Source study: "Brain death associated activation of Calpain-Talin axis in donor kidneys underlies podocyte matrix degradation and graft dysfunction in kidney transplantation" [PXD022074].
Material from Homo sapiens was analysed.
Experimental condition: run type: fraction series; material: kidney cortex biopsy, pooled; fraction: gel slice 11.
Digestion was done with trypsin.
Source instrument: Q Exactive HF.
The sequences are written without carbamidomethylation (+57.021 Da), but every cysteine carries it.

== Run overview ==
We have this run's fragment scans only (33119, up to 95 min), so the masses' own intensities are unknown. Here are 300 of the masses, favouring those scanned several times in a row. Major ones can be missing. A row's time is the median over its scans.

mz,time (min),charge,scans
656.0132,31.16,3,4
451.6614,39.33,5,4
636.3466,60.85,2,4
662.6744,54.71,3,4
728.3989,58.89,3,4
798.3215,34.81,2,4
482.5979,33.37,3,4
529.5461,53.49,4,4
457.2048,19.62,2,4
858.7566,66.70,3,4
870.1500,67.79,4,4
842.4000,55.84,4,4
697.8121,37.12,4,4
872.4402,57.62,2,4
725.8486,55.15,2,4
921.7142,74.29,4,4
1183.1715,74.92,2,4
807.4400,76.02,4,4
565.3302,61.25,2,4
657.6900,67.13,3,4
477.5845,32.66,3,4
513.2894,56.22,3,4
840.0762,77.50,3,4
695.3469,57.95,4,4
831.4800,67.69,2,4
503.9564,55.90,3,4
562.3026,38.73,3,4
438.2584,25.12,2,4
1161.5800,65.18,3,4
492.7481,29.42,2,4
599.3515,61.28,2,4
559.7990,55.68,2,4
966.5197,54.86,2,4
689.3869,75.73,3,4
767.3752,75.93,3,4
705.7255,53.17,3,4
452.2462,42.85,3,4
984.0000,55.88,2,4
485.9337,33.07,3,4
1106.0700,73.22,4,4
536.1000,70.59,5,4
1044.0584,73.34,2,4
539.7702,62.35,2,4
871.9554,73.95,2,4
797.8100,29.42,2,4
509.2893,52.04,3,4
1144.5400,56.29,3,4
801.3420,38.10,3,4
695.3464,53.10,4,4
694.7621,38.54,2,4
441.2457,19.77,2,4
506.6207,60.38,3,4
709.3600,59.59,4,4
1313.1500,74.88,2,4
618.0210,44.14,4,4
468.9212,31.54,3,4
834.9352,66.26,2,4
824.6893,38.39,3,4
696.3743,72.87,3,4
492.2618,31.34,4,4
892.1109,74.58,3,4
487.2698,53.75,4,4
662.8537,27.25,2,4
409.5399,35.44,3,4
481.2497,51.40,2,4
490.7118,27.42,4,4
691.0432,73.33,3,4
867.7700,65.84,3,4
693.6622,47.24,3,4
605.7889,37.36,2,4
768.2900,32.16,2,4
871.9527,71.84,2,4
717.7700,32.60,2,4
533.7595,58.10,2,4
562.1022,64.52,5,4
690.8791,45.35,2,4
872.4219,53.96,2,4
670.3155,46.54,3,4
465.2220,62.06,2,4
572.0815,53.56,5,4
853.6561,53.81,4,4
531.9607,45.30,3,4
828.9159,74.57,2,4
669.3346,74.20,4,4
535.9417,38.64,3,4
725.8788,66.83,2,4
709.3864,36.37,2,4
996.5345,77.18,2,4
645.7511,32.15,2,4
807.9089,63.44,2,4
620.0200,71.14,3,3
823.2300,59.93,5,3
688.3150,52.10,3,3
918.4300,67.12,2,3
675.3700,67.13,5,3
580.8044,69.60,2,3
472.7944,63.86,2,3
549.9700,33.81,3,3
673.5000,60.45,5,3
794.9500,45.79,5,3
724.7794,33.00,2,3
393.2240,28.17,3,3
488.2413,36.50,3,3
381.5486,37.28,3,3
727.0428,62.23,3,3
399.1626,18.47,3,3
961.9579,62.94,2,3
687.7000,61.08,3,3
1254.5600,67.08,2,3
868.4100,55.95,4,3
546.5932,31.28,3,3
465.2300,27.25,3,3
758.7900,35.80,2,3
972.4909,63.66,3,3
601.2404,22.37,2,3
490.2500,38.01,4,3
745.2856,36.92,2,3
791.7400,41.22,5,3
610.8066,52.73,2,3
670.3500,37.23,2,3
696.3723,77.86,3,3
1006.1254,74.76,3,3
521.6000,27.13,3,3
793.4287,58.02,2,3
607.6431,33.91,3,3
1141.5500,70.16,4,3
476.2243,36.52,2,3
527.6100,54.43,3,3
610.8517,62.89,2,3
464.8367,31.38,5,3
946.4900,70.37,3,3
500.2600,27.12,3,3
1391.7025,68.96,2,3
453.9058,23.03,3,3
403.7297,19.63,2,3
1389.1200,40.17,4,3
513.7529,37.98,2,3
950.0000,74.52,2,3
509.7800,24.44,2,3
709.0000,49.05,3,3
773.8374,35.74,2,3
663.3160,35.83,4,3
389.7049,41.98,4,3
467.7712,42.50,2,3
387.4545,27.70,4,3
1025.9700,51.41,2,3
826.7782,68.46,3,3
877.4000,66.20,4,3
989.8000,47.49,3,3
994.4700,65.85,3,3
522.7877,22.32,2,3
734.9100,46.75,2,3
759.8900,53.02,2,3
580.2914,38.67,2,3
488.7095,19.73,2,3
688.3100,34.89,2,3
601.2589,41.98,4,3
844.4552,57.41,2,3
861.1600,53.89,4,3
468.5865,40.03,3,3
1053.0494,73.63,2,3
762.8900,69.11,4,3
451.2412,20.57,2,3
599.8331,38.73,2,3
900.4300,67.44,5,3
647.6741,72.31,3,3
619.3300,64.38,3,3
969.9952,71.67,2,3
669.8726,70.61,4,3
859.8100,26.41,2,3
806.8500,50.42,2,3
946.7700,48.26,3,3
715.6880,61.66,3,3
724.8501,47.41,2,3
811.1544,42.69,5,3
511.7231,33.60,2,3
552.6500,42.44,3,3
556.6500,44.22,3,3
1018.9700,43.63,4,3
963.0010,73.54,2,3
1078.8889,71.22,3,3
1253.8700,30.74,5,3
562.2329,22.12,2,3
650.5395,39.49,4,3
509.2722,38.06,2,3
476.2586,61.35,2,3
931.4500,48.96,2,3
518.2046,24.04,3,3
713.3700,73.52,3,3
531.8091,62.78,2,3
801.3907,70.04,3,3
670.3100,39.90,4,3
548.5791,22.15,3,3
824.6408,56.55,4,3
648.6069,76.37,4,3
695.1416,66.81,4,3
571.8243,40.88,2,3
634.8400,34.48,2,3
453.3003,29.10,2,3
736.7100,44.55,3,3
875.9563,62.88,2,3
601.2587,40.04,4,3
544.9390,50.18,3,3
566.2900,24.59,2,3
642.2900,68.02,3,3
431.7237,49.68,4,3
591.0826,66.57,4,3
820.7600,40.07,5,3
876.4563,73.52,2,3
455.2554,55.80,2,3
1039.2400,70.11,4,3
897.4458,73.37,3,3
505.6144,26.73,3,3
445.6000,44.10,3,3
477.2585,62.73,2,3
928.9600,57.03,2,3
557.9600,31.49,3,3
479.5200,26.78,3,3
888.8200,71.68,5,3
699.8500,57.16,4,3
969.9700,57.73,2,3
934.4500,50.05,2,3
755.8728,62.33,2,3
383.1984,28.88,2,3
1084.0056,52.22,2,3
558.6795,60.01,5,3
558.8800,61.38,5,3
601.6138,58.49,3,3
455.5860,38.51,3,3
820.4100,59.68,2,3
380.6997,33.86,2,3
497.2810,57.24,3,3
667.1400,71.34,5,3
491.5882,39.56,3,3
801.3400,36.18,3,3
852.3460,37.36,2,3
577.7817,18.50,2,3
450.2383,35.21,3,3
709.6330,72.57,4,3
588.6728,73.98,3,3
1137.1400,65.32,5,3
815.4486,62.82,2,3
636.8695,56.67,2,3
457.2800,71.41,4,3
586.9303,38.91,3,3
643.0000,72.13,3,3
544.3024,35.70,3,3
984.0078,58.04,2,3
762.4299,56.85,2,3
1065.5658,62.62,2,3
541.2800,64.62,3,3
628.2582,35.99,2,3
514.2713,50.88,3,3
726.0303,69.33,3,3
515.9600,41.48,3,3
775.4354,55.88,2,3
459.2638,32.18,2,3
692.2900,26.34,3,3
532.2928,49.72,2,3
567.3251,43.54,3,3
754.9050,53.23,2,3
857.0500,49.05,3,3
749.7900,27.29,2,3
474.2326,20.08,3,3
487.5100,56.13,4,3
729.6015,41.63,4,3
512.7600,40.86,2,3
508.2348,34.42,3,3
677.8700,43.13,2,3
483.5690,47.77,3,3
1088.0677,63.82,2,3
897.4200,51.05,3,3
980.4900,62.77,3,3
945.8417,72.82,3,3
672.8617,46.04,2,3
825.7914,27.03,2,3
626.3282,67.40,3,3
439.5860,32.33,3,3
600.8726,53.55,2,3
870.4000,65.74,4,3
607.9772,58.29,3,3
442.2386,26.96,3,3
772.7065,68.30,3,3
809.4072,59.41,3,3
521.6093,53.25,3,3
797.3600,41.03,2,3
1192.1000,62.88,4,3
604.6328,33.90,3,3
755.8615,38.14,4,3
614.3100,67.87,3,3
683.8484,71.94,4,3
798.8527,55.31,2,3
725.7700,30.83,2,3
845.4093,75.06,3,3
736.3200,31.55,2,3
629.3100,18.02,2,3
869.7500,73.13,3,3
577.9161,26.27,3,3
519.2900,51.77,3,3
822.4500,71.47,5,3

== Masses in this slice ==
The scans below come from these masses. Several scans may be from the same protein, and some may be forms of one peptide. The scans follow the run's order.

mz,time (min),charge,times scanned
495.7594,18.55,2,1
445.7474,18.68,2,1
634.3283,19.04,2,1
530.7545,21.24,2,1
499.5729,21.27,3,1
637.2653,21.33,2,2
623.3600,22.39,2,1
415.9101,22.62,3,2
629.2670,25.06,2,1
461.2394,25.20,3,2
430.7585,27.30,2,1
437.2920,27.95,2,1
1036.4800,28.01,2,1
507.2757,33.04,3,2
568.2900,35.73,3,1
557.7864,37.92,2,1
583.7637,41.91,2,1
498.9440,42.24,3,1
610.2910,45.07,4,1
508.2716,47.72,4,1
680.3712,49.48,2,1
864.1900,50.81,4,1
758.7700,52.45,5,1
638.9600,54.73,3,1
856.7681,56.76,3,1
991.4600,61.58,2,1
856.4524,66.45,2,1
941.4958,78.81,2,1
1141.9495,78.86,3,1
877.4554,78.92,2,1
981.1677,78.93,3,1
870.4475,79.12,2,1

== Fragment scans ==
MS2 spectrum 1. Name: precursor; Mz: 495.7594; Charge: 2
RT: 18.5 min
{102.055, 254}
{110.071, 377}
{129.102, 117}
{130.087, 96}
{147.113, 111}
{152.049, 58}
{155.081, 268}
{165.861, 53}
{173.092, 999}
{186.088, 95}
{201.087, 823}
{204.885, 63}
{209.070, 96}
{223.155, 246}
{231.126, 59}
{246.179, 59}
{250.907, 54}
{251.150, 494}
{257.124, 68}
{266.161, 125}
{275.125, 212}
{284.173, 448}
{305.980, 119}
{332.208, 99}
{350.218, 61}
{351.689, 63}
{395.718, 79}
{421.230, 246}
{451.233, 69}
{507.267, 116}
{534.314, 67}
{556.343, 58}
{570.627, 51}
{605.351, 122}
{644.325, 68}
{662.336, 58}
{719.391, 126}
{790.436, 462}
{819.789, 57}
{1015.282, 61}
Fragment matches:
* 102.055 = Imm-E
* 110.071 = Imm-H
* 129.102 = y(1)-H2O
* 130.087 = y(1)-NH3
* 147.113 = y(1)
* 173.092 = a(2)
* 186.088 = int AN
* 201.087 = b(2)
* 223.155 = int LH-CO
* 251.150 = int LH
* 257.124 = int ANA
* 266.161 = y(2)-H2O
* 275.125 = int HH
* 284.173 = y(2)
* 351.689 = y(6)-NH3^2
* 395.718 = y(7)^2
* 421.230 = y(3)
* 451.233 = y(8)-H2O^2
* 534.314 = y(4)
* 605.351 = y(5)
* 719.391 = y(6)
* 790.436 = y(7)
Possible sequences: {"AEANALHHK": 0.99}
Source protein: Reticulophagy regulator 2 (RETREG2, Q8NC44)

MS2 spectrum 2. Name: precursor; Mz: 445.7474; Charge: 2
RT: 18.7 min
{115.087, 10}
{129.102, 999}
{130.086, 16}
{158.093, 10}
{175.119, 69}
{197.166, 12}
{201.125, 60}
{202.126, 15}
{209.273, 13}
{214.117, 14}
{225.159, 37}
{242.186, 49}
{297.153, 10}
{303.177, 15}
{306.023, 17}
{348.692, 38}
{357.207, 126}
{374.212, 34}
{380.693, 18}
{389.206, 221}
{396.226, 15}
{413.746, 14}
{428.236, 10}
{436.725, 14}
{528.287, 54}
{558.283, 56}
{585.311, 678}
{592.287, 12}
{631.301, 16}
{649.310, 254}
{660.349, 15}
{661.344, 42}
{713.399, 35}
Fragment matches:
* 158.093 = y(1)-NH3
* 175.119 = y(1)
* 214.117 = int AAA
* 225.159 = b(2)-NH3
* 242.186 = b(2)
* 303.177 = y(3)
* 357.207 = y(8)-CH4SO^2
* 374.212 = y(4)
* 380.693 = y(8)-NH3^2
* 389.206 = y(8)^2
* 413.746 = p-CH4SO^2
* 428.236 = b(4)-H2O
* 528.287 = y(6)-CH4SO
* 585.311 = y(7)-CH4SO
* 592.287 = y(6)
* 649.310 = y(7)
Possible sequences: {"LKGM(ox)AAAGR": 0.99}
Source protein: Disabled homolog 2 (DAB2, P98082)

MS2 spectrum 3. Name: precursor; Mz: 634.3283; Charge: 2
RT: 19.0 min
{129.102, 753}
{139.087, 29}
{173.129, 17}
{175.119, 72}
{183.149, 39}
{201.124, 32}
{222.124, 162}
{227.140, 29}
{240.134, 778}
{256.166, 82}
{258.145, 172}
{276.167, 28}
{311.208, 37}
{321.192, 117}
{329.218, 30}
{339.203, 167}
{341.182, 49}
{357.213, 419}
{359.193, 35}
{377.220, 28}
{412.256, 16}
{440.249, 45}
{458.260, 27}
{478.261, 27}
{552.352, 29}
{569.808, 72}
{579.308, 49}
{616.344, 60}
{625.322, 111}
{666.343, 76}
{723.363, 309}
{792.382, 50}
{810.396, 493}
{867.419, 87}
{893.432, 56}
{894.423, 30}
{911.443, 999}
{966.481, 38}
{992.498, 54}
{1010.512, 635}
Fragment matches:
* 173.129 = int VT-CO
* 175.119 = y(1)
* 201.124 = int VT
* 240.134 = b(2)-H2O
* 258.145 = b(2)
* 276.167 = y(2)
* 329.218 = a(3)
* 339.203 = b(3)-H2O
* 357.213 = b(3)
* 440.249 = b(4)-H2O
* 458.260 = b(4)
* 478.261 = y(4)
* 569.808 = y(11)^2
* 579.308 = y(5)
* 625.322 = p-H2O^2
* 666.343 = y(6)
* 723.363 = y(7)
* 792.382 = y(8)-H2O
* 810.396 = y(8)
* 893.432 = y(9)-H2O
* 894.423 = y(9)-NH3
* 911.443 = y(9)
* 992.498 = b(10)
* 1010.512 = y(10)
Possible sequences: {"EKVTSGSTTTTR": 0.99}
Source protein: Fibrinogen alpha chain (FGA, P02671)

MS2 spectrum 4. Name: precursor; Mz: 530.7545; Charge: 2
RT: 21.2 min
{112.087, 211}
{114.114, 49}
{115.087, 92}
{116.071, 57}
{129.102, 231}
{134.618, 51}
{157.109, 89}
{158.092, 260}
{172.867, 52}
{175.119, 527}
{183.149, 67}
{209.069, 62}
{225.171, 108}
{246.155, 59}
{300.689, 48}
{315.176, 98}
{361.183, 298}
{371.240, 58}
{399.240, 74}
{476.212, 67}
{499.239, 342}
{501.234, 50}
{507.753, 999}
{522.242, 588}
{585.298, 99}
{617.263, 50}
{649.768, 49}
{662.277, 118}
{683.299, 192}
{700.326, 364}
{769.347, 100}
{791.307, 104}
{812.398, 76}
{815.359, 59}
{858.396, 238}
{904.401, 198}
Fragment matches:
* 112.087 = Imm-R-NH3
* 157.109 = y(1)-H2O
* 158.092 = y(1)-NH3
* 175.119 = y(1)
* 361.183 = y(3)
* 522.242 = p-NH3^2
* 683.299 = b(6)-NH3
* 700.326 = b(6)
* 904.401 = y(8)
Possible sequences: {"RSTPEEEGR": 0.55}
Source protein: Putative uncharacterized protein LINC02693 (LINC02693, A8MQB3), if the peptide is right

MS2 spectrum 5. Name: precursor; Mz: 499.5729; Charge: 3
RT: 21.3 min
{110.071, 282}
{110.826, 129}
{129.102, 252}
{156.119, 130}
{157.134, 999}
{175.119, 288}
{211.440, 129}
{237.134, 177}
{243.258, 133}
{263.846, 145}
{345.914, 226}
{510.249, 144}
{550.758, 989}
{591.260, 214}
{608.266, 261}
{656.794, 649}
Fragment matches:
* 110.071 = Imm-H
* 157.134 = a(2)
* 175.119 = y(1)
* 550.758 = y(8)^2
* 591.260 = y(4)
* 608.266 = y(9)^2
* 656.794 = y(10)^2
Possible sequences: {"AIPDTRHDQCQR": 0.90}
Source protein: Polypeptide N-acetylgalactosaminyltransferase 2 (GALNT2, Q10471)

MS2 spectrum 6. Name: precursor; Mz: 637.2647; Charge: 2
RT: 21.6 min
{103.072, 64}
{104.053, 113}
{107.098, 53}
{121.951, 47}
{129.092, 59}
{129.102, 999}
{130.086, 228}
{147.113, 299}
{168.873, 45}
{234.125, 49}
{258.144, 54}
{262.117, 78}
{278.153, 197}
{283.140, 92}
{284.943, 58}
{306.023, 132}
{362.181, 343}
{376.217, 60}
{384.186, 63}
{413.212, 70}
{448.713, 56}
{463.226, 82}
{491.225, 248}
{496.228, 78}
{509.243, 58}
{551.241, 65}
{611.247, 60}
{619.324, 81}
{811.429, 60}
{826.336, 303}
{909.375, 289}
Fragment matches:
* 104.053 = Imm-M
* 129.102 = y(1)-H2O
* 130.086 = y(1)-NH3
* 147.113 = y(1)
* 278.153 = y(2)
* 283.140 = b(3)-H2O
* 384.186 = b(4)-CH4SO
* 491.225 = int KM(ox)SQ
* 496.228 = y(4)
* 551.241 = y(9)^2
* 611.247 = y(5)
* 826.336 = y(7)
* 909.375 = y(8)-CH4SO
Possible sequences: {"GDKM(ox)SQDSMMK": 0.99}
Source protein: Disabled homolog 2 (DAB2, P98082)

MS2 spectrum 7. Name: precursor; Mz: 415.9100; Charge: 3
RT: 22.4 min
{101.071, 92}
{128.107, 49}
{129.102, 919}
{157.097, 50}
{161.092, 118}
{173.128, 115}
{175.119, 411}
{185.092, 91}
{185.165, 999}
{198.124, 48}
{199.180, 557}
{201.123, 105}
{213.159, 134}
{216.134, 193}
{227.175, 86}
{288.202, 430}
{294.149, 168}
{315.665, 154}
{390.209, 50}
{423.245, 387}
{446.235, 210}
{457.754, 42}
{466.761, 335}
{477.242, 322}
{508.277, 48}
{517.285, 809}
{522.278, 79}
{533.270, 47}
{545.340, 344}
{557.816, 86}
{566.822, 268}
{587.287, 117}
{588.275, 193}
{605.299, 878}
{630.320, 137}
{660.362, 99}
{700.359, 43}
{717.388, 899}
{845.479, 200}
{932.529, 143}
Fragment matches:
* 173.128 = int VT-CO
* 175.119 = y(1)
* 185.165 = a(2)
* 198.124 = int SK-H2O
* 201.123 = int VT
* 213.159 = b(2)
* 216.134 = int SK
* 288.202 = y(2)
* 423.245 = y(7)^2
* 457.754 = y(8)-H2O^2
* 466.761 = y(8)^2
* 508.277 = y(9)-H2O^2
* 517.285 = y(9)^2
* 545.340 = y(4)
* 557.816 = y(10)-H2O^2
* 566.822 = y(10)^2
* 660.362 = y(5)
* 700.359 = y(6)-NH3
* 717.388 = y(6)
* 845.479 = y(7)
Possible sequences: {"LVTSKGDKELR": 0.99}
Source protein: Fibrinogen alpha chain (FGA, P02671)

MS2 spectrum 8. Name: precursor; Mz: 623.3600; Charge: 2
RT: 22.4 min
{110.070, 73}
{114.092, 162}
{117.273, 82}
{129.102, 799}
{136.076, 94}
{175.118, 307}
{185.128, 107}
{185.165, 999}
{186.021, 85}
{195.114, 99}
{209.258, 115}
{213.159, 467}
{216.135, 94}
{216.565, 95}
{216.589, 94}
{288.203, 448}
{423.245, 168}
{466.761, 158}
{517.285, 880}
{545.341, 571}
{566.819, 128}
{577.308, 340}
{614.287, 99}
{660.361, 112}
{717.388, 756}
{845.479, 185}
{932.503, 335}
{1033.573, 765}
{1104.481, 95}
Same neutral mass as scan 7, in a different charge state and at about the same time. The peaks in common include scan 7's y(4), y(5), y(6), y(7), y(7)^2, y(8)^2, y(9)^2 and y(10)^2.
Fragment matches:
* 175.118 = y(1)
* 185.165 = a(2)
* 213.159 = b(2)
* 216.135 = int SK
* 288.203 = y(2)
* 423.245 = y(7)^2
* 466.761 = y(8)^2
* 517.285 = y(9)^2
* 545.341 = y(4)
* 566.819 = y(10)^2
* 660.361 = y(5)
* 717.388 = y(6)
* 845.479 = y(7)
* 1033.573 = y(9)
Possible sequences: {"LVTSKGDKELR": 0.99}
Source protein: Fibrinogen alpha chain (FGA, P02671)

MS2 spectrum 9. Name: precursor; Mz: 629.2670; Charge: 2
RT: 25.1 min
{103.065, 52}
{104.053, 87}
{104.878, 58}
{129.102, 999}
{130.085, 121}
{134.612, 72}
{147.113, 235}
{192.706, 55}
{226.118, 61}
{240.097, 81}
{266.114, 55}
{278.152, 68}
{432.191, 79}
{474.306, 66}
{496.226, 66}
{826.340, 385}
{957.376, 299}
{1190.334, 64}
Relative to scan 6, this peptide measures about 16.00 Da lighter. The peaks in common include that scan's y(1), y(2), y(4) and y(7).
Fragment matches:
* 104.053 = Imm-M
* 129.102 = y(1)-H2O
* 130.085 = y(1)-NH3
* 147.113 = y(1)
* 278.152 = y(2)
* 432.191 = b(4)
* 496.226 = y(4)
* 826.340 = y(7)
* 957.376 = y(8)
Possible sequences: {"GDKMSQDSMMK": 0.99}
Source protein: Disabled homolog 2 (DAB2, P98082)

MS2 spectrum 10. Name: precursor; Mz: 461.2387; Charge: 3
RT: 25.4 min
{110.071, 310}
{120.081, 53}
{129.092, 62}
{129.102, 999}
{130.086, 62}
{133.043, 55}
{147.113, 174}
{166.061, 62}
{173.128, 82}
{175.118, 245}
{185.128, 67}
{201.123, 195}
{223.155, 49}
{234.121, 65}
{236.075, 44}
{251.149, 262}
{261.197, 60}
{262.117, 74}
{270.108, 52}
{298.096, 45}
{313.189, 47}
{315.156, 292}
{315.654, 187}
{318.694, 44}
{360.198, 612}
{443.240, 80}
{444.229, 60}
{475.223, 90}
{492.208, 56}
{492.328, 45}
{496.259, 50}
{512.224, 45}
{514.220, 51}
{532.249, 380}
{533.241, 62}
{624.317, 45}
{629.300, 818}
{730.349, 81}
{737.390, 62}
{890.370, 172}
Fragment matches:
* 110.071 = Imm-H
* 133.043 = Imm-C(cam)
* 175.118 = y(1)
* 223.155 = int LH-CO
* 251.149 = int LH
* 270.108 = int PGD
* 298.096 = int HC
* 315.156 = y(6)^2
* 360.198 = y(3)
* 475.223 = y(4)
* 492.328 = b(4)
* 512.224 = int LHCT
* 514.220 = y(9)^2
* 532.249 = y(5)
* 629.300 = y(6)
* 730.349 = y(7)
* 890.370 = y(8)
Possible sequences: {"LKLHCTPGDGQR": 0.99}
Source protein: 2',5'-phosphodiesterase 12 (PDE12, Q6L8Q7)

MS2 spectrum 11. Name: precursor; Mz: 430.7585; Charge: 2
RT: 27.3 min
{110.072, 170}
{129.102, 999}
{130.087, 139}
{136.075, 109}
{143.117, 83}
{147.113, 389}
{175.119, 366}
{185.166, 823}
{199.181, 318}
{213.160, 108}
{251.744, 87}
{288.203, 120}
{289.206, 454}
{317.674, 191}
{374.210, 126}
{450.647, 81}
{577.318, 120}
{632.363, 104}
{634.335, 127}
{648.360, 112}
Fragment matches: none
Possible sequences: unassigned

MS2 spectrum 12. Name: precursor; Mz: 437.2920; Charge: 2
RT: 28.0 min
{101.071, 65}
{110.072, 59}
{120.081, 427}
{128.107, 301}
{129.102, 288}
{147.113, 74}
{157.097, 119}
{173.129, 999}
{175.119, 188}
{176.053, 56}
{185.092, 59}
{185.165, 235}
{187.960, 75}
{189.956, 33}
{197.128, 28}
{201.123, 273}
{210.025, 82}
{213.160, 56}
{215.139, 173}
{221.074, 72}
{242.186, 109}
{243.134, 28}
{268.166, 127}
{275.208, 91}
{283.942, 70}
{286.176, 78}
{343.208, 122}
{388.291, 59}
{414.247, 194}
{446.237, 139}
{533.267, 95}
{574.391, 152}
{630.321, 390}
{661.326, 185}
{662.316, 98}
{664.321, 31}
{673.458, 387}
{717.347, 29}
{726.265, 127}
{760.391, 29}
Fragment matches:
* 129.102 = y(1)-H2O
* 147.113 = y(1)
* 173.129 = a(2)
* 201.123 = b(2)
* 268.166 = int VVS-H2O
* 275.208 = y(2)
* 286.176 = int VVS
* 388.291 = y(3)
* 574.391 = y(5)
* 673.458 = y(6)
Possible sequences: {"TVVSVLKK": 0.99}
Source protein: Polypeptide N-acetylgalactosaminyltransferase 2 (GALNT2, Q10471)

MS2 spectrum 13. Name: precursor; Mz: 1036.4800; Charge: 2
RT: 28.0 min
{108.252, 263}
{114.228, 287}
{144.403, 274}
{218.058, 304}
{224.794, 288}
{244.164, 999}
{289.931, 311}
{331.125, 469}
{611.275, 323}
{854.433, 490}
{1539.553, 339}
Fragment matches:
* 244.164 = y(2)
* 331.125 = b(3)
* 611.275 = int PDQQAA
* 854.433 = y(8)
Possible sequences: {"SNEVETSATNGQPDQQAAPK": 0.60}
Source protein: Disabled homolog 2 (DAB2, P98082), if the peptide is right

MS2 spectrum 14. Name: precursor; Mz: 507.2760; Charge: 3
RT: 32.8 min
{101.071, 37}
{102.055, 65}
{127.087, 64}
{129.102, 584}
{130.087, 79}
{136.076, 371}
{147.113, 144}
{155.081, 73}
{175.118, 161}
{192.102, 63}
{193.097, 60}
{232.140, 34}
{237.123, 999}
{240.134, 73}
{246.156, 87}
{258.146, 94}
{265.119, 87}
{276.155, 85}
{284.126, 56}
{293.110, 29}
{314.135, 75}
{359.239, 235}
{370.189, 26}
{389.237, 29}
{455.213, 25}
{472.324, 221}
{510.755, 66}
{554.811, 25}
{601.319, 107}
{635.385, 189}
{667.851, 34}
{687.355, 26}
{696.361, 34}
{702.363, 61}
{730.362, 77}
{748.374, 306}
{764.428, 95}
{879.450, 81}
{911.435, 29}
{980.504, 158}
Fragment matches:
* 102.055 = Imm-E
* 136.076 = Imm-Y
* 175.118 = y(1)
* 246.156 = y(2)
* 284.126 = int GPE
* 359.239 = y(3)
* 370.189 = b(7)-NH3^2
* 472.324 = y(4)
* 635.385 = y(5)
* 667.851 = y(11)^2
* 687.355 = y(12)-H2O^2
* 696.361 = y(12)^2
* 764.428 = y(6)
* 879.450 = y(7)
* 980.504 = y(8)
Possible sequences: {"KGPEKTDEYLLAR": 0.99}
Source protein: Disabled homolog 2 (DAB2, P98082)

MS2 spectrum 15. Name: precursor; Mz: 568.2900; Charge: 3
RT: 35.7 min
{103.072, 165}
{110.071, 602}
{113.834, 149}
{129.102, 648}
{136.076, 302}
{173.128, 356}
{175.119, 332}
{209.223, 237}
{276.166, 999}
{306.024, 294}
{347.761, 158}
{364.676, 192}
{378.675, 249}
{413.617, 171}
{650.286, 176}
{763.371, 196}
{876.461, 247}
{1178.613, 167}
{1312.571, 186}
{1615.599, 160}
Fragment matches:
* 110.071 = Imm-H
* 175.119 = y(1)
* 276.166 = y(2)
* 378.675 = b(7)^2
* 650.286 = y(5)
* 763.371 = y(6)
* 876.461 = y(7)
Possible sequences: {"NPVHNGHALLMQDTR": 0.90}
Source protein: Bifunctional 3'-phosphoadenosine 5'-phosphosulfate synthase 2 (PAPSS2, O95340)

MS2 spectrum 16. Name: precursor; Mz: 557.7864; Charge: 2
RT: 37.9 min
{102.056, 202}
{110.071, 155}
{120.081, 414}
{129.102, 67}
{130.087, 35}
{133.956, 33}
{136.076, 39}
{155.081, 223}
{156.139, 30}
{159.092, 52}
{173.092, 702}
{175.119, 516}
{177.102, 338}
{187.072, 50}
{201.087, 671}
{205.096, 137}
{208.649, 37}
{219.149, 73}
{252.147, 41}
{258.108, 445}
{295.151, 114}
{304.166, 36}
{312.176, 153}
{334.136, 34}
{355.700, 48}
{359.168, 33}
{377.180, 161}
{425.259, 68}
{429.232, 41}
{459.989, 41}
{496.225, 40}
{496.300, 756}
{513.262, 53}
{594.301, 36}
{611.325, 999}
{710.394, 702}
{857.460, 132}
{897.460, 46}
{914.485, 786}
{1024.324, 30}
Fragment matches:
* 102.056 = Imm-E
* 110.071 = Imm-H
* 120.081 = Imm-F
* 173.092 = a(2)
* 175.119 = y(1)
* 177.102 = int GF-CO
* 187.072 = int EG
* 201.087 = b(2)
* 205.096 = int GF
* 258.108 = b(3)
* 295.151 = y(2)-NH3
* 304.166 = int GFV
* 312.176 = y(2)
* 355.700 = y(6)^2
* 425.259 = y(3)
* 429.232 = y(7)^2
* 496.300 = y(4)
* 513.262 = y(9)-H2O^2
* 594.301 = y(5)-NH3
* 611.325 = y(5)
* 710.394 = y(6)
* 857.460 = y(7)
* 897.460 = y(8)-NH3
* 914.485 = y(8)
Possible sequences: {"AEGFVDALHR": 0.99}
Source protein: Far upstream element-binding protein 3 (FUBP3, Q96I24)

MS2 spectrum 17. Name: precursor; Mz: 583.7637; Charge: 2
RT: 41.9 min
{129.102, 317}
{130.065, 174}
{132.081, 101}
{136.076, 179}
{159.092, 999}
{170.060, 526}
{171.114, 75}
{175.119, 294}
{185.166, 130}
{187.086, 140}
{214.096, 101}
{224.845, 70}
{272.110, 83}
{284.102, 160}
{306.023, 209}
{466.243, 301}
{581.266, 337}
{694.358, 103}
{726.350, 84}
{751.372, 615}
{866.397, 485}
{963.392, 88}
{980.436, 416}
Fragment matches:
* 136.076 = Imm-Y
* 159.092 = Imm-W
* 171.114 = int GL
* 175.119 = y(1)
* 284.102 = b(2)-NH3
* 466.243 = y(3)
* 581.266 = y(4)
* 694.358 = y(5)
* 751.372 = y(6)
* 866.397 = y(7)
* 980.436 = y(8)
Possible sequences: {"WNDGLDQYR": 0.99}
Source protein: Bifunctional 3'-phosphoadenosine 5'-phosphosulfate synthase 2 (PAPSS2, O95340) (or a close relative)

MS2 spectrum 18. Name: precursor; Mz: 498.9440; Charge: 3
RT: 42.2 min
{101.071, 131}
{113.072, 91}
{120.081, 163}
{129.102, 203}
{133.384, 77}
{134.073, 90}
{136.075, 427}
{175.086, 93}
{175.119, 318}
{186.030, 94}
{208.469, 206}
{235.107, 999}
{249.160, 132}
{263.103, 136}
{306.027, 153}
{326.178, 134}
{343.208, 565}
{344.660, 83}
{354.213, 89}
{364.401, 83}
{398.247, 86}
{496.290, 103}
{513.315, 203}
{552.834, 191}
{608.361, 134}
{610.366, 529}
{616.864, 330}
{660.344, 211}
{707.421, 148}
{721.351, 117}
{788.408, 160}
Fragment matches:
* 101.071 = Imm-Q
* 120.081 = Imm-F
* 175.119 = y(1)
* 235.107 = a(2)
* 263.103 = b(2)
* 326.178 = y(3)-NH3
* 343.208 = y(3)
* 354.213 = y(7)^2
* 398.247 = int QLR
* 496.290 = y(9)^2
* 513.315 = y(5)
* 552.834 = y(10)^2
* 610.366 = y(6)
* 616.864 = y(11)^2
* 660.344 = b(5)
* 707.421 = y(7)
* 788.408 = b(6)
Possible sequences: {"DFQLRQPPAVPAR": 0.99}
Source protein: Disabled homolog 2 (DAB2, P98082)

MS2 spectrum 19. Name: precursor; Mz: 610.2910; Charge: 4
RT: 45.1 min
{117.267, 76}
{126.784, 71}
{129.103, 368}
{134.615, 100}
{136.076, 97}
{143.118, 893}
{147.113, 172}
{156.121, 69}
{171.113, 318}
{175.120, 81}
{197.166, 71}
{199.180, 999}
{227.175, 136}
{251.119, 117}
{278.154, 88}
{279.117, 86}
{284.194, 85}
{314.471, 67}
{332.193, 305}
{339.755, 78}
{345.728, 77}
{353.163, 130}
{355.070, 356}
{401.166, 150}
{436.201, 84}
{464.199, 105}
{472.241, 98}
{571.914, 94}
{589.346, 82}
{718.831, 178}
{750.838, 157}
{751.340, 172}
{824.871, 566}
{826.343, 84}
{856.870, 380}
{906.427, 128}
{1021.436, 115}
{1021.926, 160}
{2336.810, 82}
Compared with scan 6, this peptide measures about 1164.62 Da heavier. The peaks in common include scan 6's y(1), y(2) and y(7).
Fragment matches:
* 129.103 = y(1)-H2O
* 147.113 = y(1)
* 199.180 = a(2)
* 227.175 = b(2)
* 278.154 = y(2)
* 284.194 = b(3)
* 401.166 = int GIDD
* 718.831 = y(13)-CH4SO^2
* 750.838 = y(13)^2
* 751.340 = y(13)^2 isotope
* 824.871 = y(15)-CH4SO^2
* 826.343 = y(7)
* 856.870 = y(15)^2
* 1021.436 = y(18)^2
Possible sequences: {"LIGIDDVPDARGDKM(ox)SQDSMMK": 0.85}
Source protein: Disabled homolog 2 (DAB2, P98082)

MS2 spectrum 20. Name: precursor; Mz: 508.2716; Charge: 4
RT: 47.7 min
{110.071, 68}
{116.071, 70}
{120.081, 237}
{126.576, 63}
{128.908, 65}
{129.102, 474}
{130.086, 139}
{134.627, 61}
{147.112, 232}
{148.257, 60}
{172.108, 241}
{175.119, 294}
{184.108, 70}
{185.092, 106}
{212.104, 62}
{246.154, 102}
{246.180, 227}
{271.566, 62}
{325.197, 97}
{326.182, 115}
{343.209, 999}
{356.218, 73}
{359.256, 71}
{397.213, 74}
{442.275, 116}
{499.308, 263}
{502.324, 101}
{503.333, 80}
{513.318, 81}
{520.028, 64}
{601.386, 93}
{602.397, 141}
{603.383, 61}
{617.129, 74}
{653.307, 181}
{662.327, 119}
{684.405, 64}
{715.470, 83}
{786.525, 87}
Relative to scan 18, this peptide measures about 535.25 Da heavier. Recurring here: scan 18's y(1), y(3) and y(5).
Fragment matches:
* 120.081 = Imm-F
* 172.108 = y(3)^2
* 175.119 = y(1)
* 246.154 = y(2)
* 325.197 = y(3)-H2O
* 326.182 = y(3)-NH3
* 343.209 = y(3)
* 442.275 = y(4)
* 513.318 = y(5)
* 662.327 = b(10)^2
Possible sequences: {"EMFKDFQLRQPPAVPAR": 0.90}
Source protein: Disabled homolog 2 (DAB2, P98082)

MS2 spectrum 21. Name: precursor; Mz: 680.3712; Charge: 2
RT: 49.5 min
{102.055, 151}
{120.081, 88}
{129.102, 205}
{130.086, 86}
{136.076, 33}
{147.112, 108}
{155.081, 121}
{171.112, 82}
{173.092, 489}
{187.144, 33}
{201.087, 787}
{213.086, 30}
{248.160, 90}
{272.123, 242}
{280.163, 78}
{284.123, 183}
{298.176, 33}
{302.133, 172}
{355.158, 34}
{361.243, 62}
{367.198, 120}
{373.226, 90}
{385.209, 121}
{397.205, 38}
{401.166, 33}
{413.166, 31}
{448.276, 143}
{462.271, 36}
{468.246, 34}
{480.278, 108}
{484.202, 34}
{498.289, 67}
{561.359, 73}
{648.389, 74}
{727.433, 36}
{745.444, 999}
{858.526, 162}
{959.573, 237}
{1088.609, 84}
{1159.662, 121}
Fragment matches:
* 102.055 = Imm-E
* 129.102 = y(1)-H2O
* 130.086 = y(1)-NH3
* 147.112 = y(1)
* 173.092 = a(2)
* 201.087 = b(2)
* 248.160 = y(2)
* 272.123 = b(3)
* 280.163 = int LPS-H2O
* 284.123 = int AET-H2O
* 298.176 = int LPS
* 302.133 = int AET
* 361.243 = y(3)
* 373.226 = y(7)^2
* 385.209 = int PSLS
* 401.166 = b(4)
* 448.276 = y(4)
* 484.202 = b(5)-H2O
* 498.289 = int PSLSI
* 561.359 = y(5)
* 648.389 = y(6)
* 727.433 = y(7)-H2O
* 745.444 = y(7)
* 858.526 = y(8)
* 959.573 = y(9)
* 1088.609 = y(10)
* 1159.662 = y(11)
Possible sequences: {"AEAETLPSLSITK": 0.99}
Source protein: Bifunctional 3'-phosphoadenosine 5'-phosphosulfate synthase 2 (PAPSS2, O95340)

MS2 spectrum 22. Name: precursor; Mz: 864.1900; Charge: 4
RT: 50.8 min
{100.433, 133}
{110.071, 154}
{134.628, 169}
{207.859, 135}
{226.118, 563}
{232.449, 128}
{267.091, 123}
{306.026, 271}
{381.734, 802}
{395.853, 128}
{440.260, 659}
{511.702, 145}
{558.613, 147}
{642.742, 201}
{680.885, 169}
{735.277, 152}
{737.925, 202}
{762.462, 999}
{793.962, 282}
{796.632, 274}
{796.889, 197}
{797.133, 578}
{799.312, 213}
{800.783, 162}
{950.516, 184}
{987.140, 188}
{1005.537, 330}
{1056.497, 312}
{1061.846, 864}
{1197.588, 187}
Fragment matches:
* 110.071 = Imm-H
* 226.118 = int PQ
* 381.734 = y(7)^2
* 440.260 = y(4)
* 680.885 = y(12)^2
* 762.462 = y(7)
* 793.962 = y(14)^2
* 796.632 = y(28)^4
* 796.889 = y(28)^4 isotope
* 797.133 = y(28)^4 2nd isotope
* 1005.537 = y(9)
* 1061.846 = y(28)^3
Possible sequences: {"VGIPQENADHDDFDANQLLNKINEPPKPAPR with an M+1 precursor": 0.50}
Source protein: Disabled homolog 2 (DAB2, P98082), if the peptide is right

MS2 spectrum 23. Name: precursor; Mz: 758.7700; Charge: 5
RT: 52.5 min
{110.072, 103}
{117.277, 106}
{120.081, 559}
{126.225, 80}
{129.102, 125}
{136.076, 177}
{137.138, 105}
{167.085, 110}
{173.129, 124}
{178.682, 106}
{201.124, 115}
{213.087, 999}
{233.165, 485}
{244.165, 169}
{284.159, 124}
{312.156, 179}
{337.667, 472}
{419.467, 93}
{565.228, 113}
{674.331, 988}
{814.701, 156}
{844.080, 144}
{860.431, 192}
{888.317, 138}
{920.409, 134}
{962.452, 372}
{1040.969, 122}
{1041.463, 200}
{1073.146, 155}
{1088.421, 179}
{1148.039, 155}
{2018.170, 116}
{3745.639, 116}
Fragment matches:
* 110.072 = Imm-H
* 120.081 = Imm-F
* 233.165 = a(2)
* 284.159 = int SVP
* 312.156 = int PDV
* 337.667 = y(5)^2
* 674.331 = y(5)
* 860.431 = y(7)
* 1148.039 = y(22)^2
Possible sequences: {"FLPDVSASSPEEPHSDSEGAGSGARPHLLSVPELCR with an M+2 precursor": 0.60}
Source protein: Reticulophagy regulator 2 (RETREG2, Q8NC44), if the peptide is right

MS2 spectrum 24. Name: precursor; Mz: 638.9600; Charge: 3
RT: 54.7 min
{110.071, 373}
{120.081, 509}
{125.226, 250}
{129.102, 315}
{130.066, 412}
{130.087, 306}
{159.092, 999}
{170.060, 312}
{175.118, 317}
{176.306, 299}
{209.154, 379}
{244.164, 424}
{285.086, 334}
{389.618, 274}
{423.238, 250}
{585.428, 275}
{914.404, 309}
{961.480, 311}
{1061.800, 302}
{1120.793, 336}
Fragment matches: none
Possible sequences: not identified

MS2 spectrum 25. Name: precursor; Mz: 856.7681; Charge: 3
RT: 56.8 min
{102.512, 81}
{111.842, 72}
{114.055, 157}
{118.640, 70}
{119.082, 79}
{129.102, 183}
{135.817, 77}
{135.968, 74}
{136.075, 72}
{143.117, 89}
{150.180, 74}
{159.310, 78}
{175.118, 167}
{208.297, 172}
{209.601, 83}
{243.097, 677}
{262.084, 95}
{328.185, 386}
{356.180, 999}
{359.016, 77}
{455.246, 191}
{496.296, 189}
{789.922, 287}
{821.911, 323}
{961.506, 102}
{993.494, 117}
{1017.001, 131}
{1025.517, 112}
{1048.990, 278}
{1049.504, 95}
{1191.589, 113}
Fragment matches:
* 114.055 = b(1)
* 175.118 = y(1)
* 243.097 = b(2)
* 328.185 = a(3)
* 356.180 = b(3)
* 455.246 = b(4)
* 496.296 = y(4)
* 789.922 = y(15)-CH4SO^2
* 821.911 = y(15)^2
* 993.494 = y(19)^2
* 1025.517 = y(9)-H2O
Possible sequences: {"(ac)-AELVQGQSAPVGM(ox)KAEGFVDALHR": 0.90}
Source protein: Far upstream element-binding protein 3 (FUBP3, Q96I24)

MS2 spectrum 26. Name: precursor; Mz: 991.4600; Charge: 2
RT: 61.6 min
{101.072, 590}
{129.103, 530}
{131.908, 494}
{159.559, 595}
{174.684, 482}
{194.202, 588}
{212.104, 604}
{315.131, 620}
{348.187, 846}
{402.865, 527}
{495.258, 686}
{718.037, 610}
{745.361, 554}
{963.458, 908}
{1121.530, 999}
Fragment matches:
* 101.072 = Imm-Q
* 129.103 = y(1)-H2O
* 315.131 = b(3)
* 348.187 = y(3)
* 495.258 = y(4)
* 745.361 = y(6)
* 963.458 = y(8)
* 1121.530 = y(10)
Possible sequences: {"GEQTSSGTLSAFASYFNSK": 0.90}
Source protein: Disabled homolog 2 (DAB2, P98082)

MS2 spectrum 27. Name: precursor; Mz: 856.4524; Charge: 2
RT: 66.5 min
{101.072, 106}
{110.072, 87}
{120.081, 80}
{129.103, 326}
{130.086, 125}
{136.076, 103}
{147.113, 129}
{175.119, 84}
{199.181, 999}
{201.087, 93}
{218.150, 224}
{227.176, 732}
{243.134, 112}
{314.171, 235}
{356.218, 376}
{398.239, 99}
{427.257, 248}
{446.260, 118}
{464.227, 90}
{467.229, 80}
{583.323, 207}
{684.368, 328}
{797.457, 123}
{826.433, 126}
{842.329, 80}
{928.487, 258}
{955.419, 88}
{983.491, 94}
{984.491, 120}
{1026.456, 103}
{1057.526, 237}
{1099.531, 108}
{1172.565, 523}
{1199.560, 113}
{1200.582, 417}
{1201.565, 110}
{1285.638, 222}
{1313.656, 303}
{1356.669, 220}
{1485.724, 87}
Fragment matches:
* 110.072 = Imm-H
* 129.103 = y(1)-H2O
* 130.086 = y(1)-NH3
* 147.113 = y(1)
* 199.181 = a(2)
* 201.087 = int EA
* 218.150 = y(2)
* 227.176 = b(2)
* 243.134 = int LE
* 314.171 = int LEA
* 356.218 = b(3)
* 427.257 = b(4)
* 446.260 = y(4)
* 467.229 = int LTHD
* 583.323 = y(5)
* 684.368 = y(6)
* 797.457 = y(7)
* 928.487 = y(8)
* 1057.526 = y(9)
* 1172.565 = y(10)
* 1285.638 = y(11)
* 1356.669 = y(12)
* 1485.724 = y(13)
Possible sequences: {"LLEALDEMLTHDIAK": 0.99}
Source protein: EH domain-containing protein 2 (EHD2, Q9NZN4)

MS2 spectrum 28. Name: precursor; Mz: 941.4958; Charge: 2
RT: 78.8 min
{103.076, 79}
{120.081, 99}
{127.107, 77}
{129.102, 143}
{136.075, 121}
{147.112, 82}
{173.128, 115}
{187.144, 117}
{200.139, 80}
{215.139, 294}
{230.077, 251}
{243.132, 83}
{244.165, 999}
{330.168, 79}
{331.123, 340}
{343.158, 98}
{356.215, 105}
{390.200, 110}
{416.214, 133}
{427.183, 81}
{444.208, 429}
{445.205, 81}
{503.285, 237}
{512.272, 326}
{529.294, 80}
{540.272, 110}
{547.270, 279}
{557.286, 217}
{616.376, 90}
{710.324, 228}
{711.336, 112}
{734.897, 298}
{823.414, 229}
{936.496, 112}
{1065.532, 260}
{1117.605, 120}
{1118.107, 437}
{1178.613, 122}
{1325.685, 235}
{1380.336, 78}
Fragment matches:
* 120.081 = Imm-F
* 129.102 = y(1)-H2O
* 136.075 = Imm-Y
* 147.112 = y(1)
* 187.144 = a(2)
* 215.139 = b(2)
* 230.077 = int DN
* 243.132 = int LE
* 244.165 = y(2)
* 330.168 = b(3)
* 331.123 = int TDN
* 343.158 = int DNI
* 356.215 = int LEI
* 390.200 = int FLE
* 427.183 = b(4)-NH3
* 444.208 = b(4)
* 503.285 = int IFLE
* 529.294 = a(5)
* 540.272 = b(5)-NH3
* 547.270 = y(5)
* 557.286 = b(5)
* 710.324 = y(6)
* 823.414 = y(7)
* 936.496 = y(8)
* 1065.532 = y(9)
* 1178.613 = y(10)
* 1325.685 = y(11)
Possible sequences: {"LTDNIFLEILYSTDPK": 0.99}
Source protein: Deoxynucleoside triphosphate triphosphohydrolase SAMHD1 (SAMHD1, Q9Y3Z3)

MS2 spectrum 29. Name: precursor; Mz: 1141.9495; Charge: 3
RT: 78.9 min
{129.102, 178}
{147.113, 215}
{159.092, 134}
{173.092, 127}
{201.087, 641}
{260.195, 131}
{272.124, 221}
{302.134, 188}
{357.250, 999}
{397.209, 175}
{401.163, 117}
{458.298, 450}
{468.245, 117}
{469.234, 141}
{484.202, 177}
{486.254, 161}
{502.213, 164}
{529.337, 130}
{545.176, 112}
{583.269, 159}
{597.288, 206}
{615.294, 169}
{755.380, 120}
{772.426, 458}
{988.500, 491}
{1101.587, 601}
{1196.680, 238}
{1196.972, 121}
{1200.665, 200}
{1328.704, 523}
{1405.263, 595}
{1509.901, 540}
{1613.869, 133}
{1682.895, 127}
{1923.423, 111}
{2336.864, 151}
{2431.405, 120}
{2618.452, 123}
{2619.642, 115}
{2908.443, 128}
Relative to scan 21, the neutral mass is about 2064.10 Da heavier. Shared peaks include that scan's b(2), b(3), b(4) and y(1). Shifted by that mass, divided by the ion's charge: that scan's y(7)^2 to 1405.263 (y(25)^2 here).
Fragment matches:
* 129.102 = y(1)-H2O
* 147.113 = y(1)
* 159.092 = Imm-W
* 173.092 = a(2)
* 201.087 = b(2)
* 260.195 = y(2)
* 272.124 = b(3)
* 302.134 = int AET
* 357.250 = y(3)
* 401.163 = b(4)
* 458.298 = y(4)
* 484.202 = b(5)-H2O
* 486.254 = y(9)-NH3^2
* 502.213 = b(5)
* 529.337 = y(5)
* 597.288 = b(6)-H2O
* 615.294 = b(6)
* 772.426 = y(7)
* 988.500 = y(9)
* 1101.587 = y(10)
* 1200.665 = y(11)
* 1328.704 = y(12)
* 1405.263 = y(25)^2
* 1613.869 = y(14)
* 1682.895 = b(16)
Possible sequences: {"AEAETLPSLSITKLDLQWVQVLSEGWATPLK": 0.99}
Source protein: Bifunctional 3'-phosphoadenosine 5'-phosphosulfate synthase 2 (PAPSS2, O95340)

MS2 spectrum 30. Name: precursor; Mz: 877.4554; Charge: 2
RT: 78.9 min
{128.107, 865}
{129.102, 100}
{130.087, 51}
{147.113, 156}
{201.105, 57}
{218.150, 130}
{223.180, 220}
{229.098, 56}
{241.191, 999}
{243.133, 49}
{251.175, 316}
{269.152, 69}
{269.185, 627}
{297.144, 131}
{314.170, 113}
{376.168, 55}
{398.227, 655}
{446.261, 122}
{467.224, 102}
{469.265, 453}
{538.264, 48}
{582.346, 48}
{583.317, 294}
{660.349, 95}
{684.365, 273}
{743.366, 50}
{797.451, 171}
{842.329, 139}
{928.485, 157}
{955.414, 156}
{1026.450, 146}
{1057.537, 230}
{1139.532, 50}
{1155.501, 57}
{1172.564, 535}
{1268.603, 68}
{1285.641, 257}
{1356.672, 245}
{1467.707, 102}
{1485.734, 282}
Against scan 27, this peptide measures about 42.01 Da heavier. Shared peaks include scan 27's y(6), y(7), y(8), y(9), y(10), y(11), y(12) and y(13). Shifted by that mass: scan 27's b(2) to 269.185, b(3) to 398.227, b(4) to 469.265.
Fragment matches:
* 128.107 = a(1)
* 129.102 = y(1)-H2O
* 130.087 = y(1)-NH3
* 147.113 = y(1)
* 218.150 = y(2)
* 241.191 = a(2)
* 243.133 = int LE
* 251.175 = b(2)-H2O
* 269.185 = b(2)
* 314.170 = int LEA
* 398.227 = b(3)
* 446.261 = y(4)
* 467.224 = int LTHD
* 469.265 = b(4)
* 582.346 = b(5)
* 583.317 = y(5)
* 684.365 = y(6)
* 743.366 = y(13)^2
* 797.451 = y(7)
* 928.485 = y(8)
* 1057.537 = y(9)
* 1172.564 = y(10)
* 1268.603 = y(11)-NH3
* 1285.641 = y(11)
* 1356.672 = y(12)
* 1467.707 = y(13)-H2O
* 1485.734 = y(13)
Possible sequences: {"(ac)-LLEALDEMLTHDIAK": 0.80}
Source protein: EH domain-containing protein 2 (EHD2, Q9NZN4), if the peptide is right

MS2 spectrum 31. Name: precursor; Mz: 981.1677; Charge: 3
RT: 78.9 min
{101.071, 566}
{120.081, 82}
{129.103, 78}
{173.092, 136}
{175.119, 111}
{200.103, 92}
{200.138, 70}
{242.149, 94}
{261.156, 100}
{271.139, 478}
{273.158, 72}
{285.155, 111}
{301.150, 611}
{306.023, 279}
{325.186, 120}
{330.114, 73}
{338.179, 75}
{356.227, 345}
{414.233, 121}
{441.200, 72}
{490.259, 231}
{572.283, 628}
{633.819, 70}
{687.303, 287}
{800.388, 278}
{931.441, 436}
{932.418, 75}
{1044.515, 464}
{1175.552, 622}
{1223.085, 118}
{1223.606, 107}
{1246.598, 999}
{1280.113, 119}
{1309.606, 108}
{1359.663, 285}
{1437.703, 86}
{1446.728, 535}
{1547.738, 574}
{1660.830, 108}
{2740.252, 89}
Fragment matches:
* 120.081 = Imm-F
* 129.103 = a(2)
* 261.156 = y(3)
* 271.139 = b(3)
* 414.233 = y(9)-H2O^2
* 490.259 = y(6)
* 1223.085 = y(23)^2
* 1309.606 = y(13)
* 1437.703 = y(14)
Possible sequences: {"VGNIIDTMITDAFLKADDYIEITGAGGK": 0.60}
Source protein: Deoxynucleoside triphosphate triphosphohydrolase SAMHD1 (SAMHD1, Q9Y3Z3), if the peptide is right

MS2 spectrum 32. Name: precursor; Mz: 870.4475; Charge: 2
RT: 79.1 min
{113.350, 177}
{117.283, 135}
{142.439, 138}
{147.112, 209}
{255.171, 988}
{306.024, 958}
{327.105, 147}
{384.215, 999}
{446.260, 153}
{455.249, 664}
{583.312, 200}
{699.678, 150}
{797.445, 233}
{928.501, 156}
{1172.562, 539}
Relative to scan 27, the neutral mass is about 27.99 Da heavier. Recurring here: scan 27's y(1), y(4), y(5), y(7), y(8) and y(10). Moved by the same mass: that scan's b(2) to 255.171, b(3) to 384.215, b(4) to 455.249.
Fragment matches:
* 147.112 = y(1)
* 255.171 = b(2)
* 384.215 = b(3)
* 446.260 = y(4)
* 455.249 = b(4)
* 583.312 = y(5)
* 797.445 = y(7)
* 928.501 = y(8)
* 1172.562 = y(10)
Possible sequences: {"(fo)-LLEALDEMLTHDIAK": 0.90}
Source protein: EH domain-containing protein 2 (EHD2, Q9NZN4)

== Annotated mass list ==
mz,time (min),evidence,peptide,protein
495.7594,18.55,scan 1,AEANALHHK,RETREG2
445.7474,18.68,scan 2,LKGM(ox)AAAGR,DAB2
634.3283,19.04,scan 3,EKVTSGSTTTTR,FGA
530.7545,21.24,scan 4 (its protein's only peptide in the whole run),RSTPEEEGR (uncertain),"LINC02693, if the peptide is right (rests on one peptide)"
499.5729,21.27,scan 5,AIPDTRHDQCQR,GALNT2
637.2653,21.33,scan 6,GDKM(ox)SQDSMMK,DAB2
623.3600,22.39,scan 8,LVTSKGDKELR,FGA
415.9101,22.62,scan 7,LVTSKGDKELR,FGA
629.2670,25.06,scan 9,GDKMSQDSMMK,DAB2
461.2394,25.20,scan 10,LKLHCTPGDGQR,PDE12
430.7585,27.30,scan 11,not assigned,-
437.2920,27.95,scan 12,TVVSVLKK,GALNT2
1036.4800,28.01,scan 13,SNEVETSATNGQPDQQAAPK (uncertain),"DAB2, if the peptide is right"
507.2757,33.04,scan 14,KGPEKTDEYLLAR,DAB2
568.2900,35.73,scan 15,NPVHNGHALLMQDTR,PAPSS2
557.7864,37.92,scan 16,AEGFVDALHR,FUBP3
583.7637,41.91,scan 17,WNDGLDQYR,PAPSS2 (or a close relative)
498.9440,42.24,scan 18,DFQLRQPPAVPAR,DAB2
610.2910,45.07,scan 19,LIGIDDVPDARGDKM(ox)SQDSMMK,DAB2
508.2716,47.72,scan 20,EMFKDFQLRQPPAVPAR,DAB2
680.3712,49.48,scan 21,AEAETLPSLSITK,PAPSS2
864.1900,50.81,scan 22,VGIPQENADHDDFDANQLLNKINEPPKPAPR with an M+1 precursor (uncertain),"DAB2, if the peptide is right"
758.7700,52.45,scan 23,FLPDVSASSPEEPHSDSEGAGSGARPHLLSVPELCR with an M+2 precursor (uncertain),"RETREG2, if the peptide is right"
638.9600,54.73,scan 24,not assigned,-
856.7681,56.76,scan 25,(ac)-AELVQGQSAPVGM(ox)KAEGFVDALHR,FUBP3
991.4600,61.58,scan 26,GEQTSSGTLSAFASYFNSK,DAB2
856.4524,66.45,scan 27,LLEALDEMLTHDIAK,EHD2
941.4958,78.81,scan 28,LTDNIFLEILYSTDPK,SAMHD1
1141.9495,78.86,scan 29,AEAETLPSLSITKLDLQWVQVLSEGWATPLK,PAPSS2
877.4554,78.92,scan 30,(ac)-LLEALDEMLTHDIAK (uncertain),"EHD2, if the peptide is right"
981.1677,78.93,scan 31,VGNIIDTMITDAFLKADDYIEITGAGGK (uncertain),"SAMHD1, if the peptide is right"
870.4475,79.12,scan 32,(fo)-LLEALDEMLTHDIAK,EHD2

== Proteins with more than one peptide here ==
- Scans 2, 6, 9, 14, 18, 19, 20 and 26: 7 peptides of Disabled homolog 2 (DAB2, P98082). These scans cover residues 30-42, 54-84, 653-669 and 671-689 of its 770 residues. Scans 13 and 22 may belong here too.
- Scans 3, 7 and 8: 2 peptides of Fibrinogen alpha chain (FGA, P02671). These scans cover residues 433-443 and 447-458 of its 866 residues.
- Scans 5 and 12: 2 peptides of Polypeptide N-acetylgalactosaminyltransferase 2 (GALNT2, Q10471). These scans cover residues 117-128 and 155-162 of its 571 residues.
- Scans 15, 17, 21 and 29: 4 peptides of Bifunctional 3'-phosphoadenosine 5'-phosphosulfate synthase 2 (PAPSS2, O95340). These scans cover residues 239-269, 379-387 and 412-426 of its 614 residues. 1 of the peptides could also come from a close relative.
- Scans 16 and 25: 2 peptides of Far upstream element-binding protein 3 (FUBP3, Q96I24). These scans cover residues 2-25 of its 572 residues.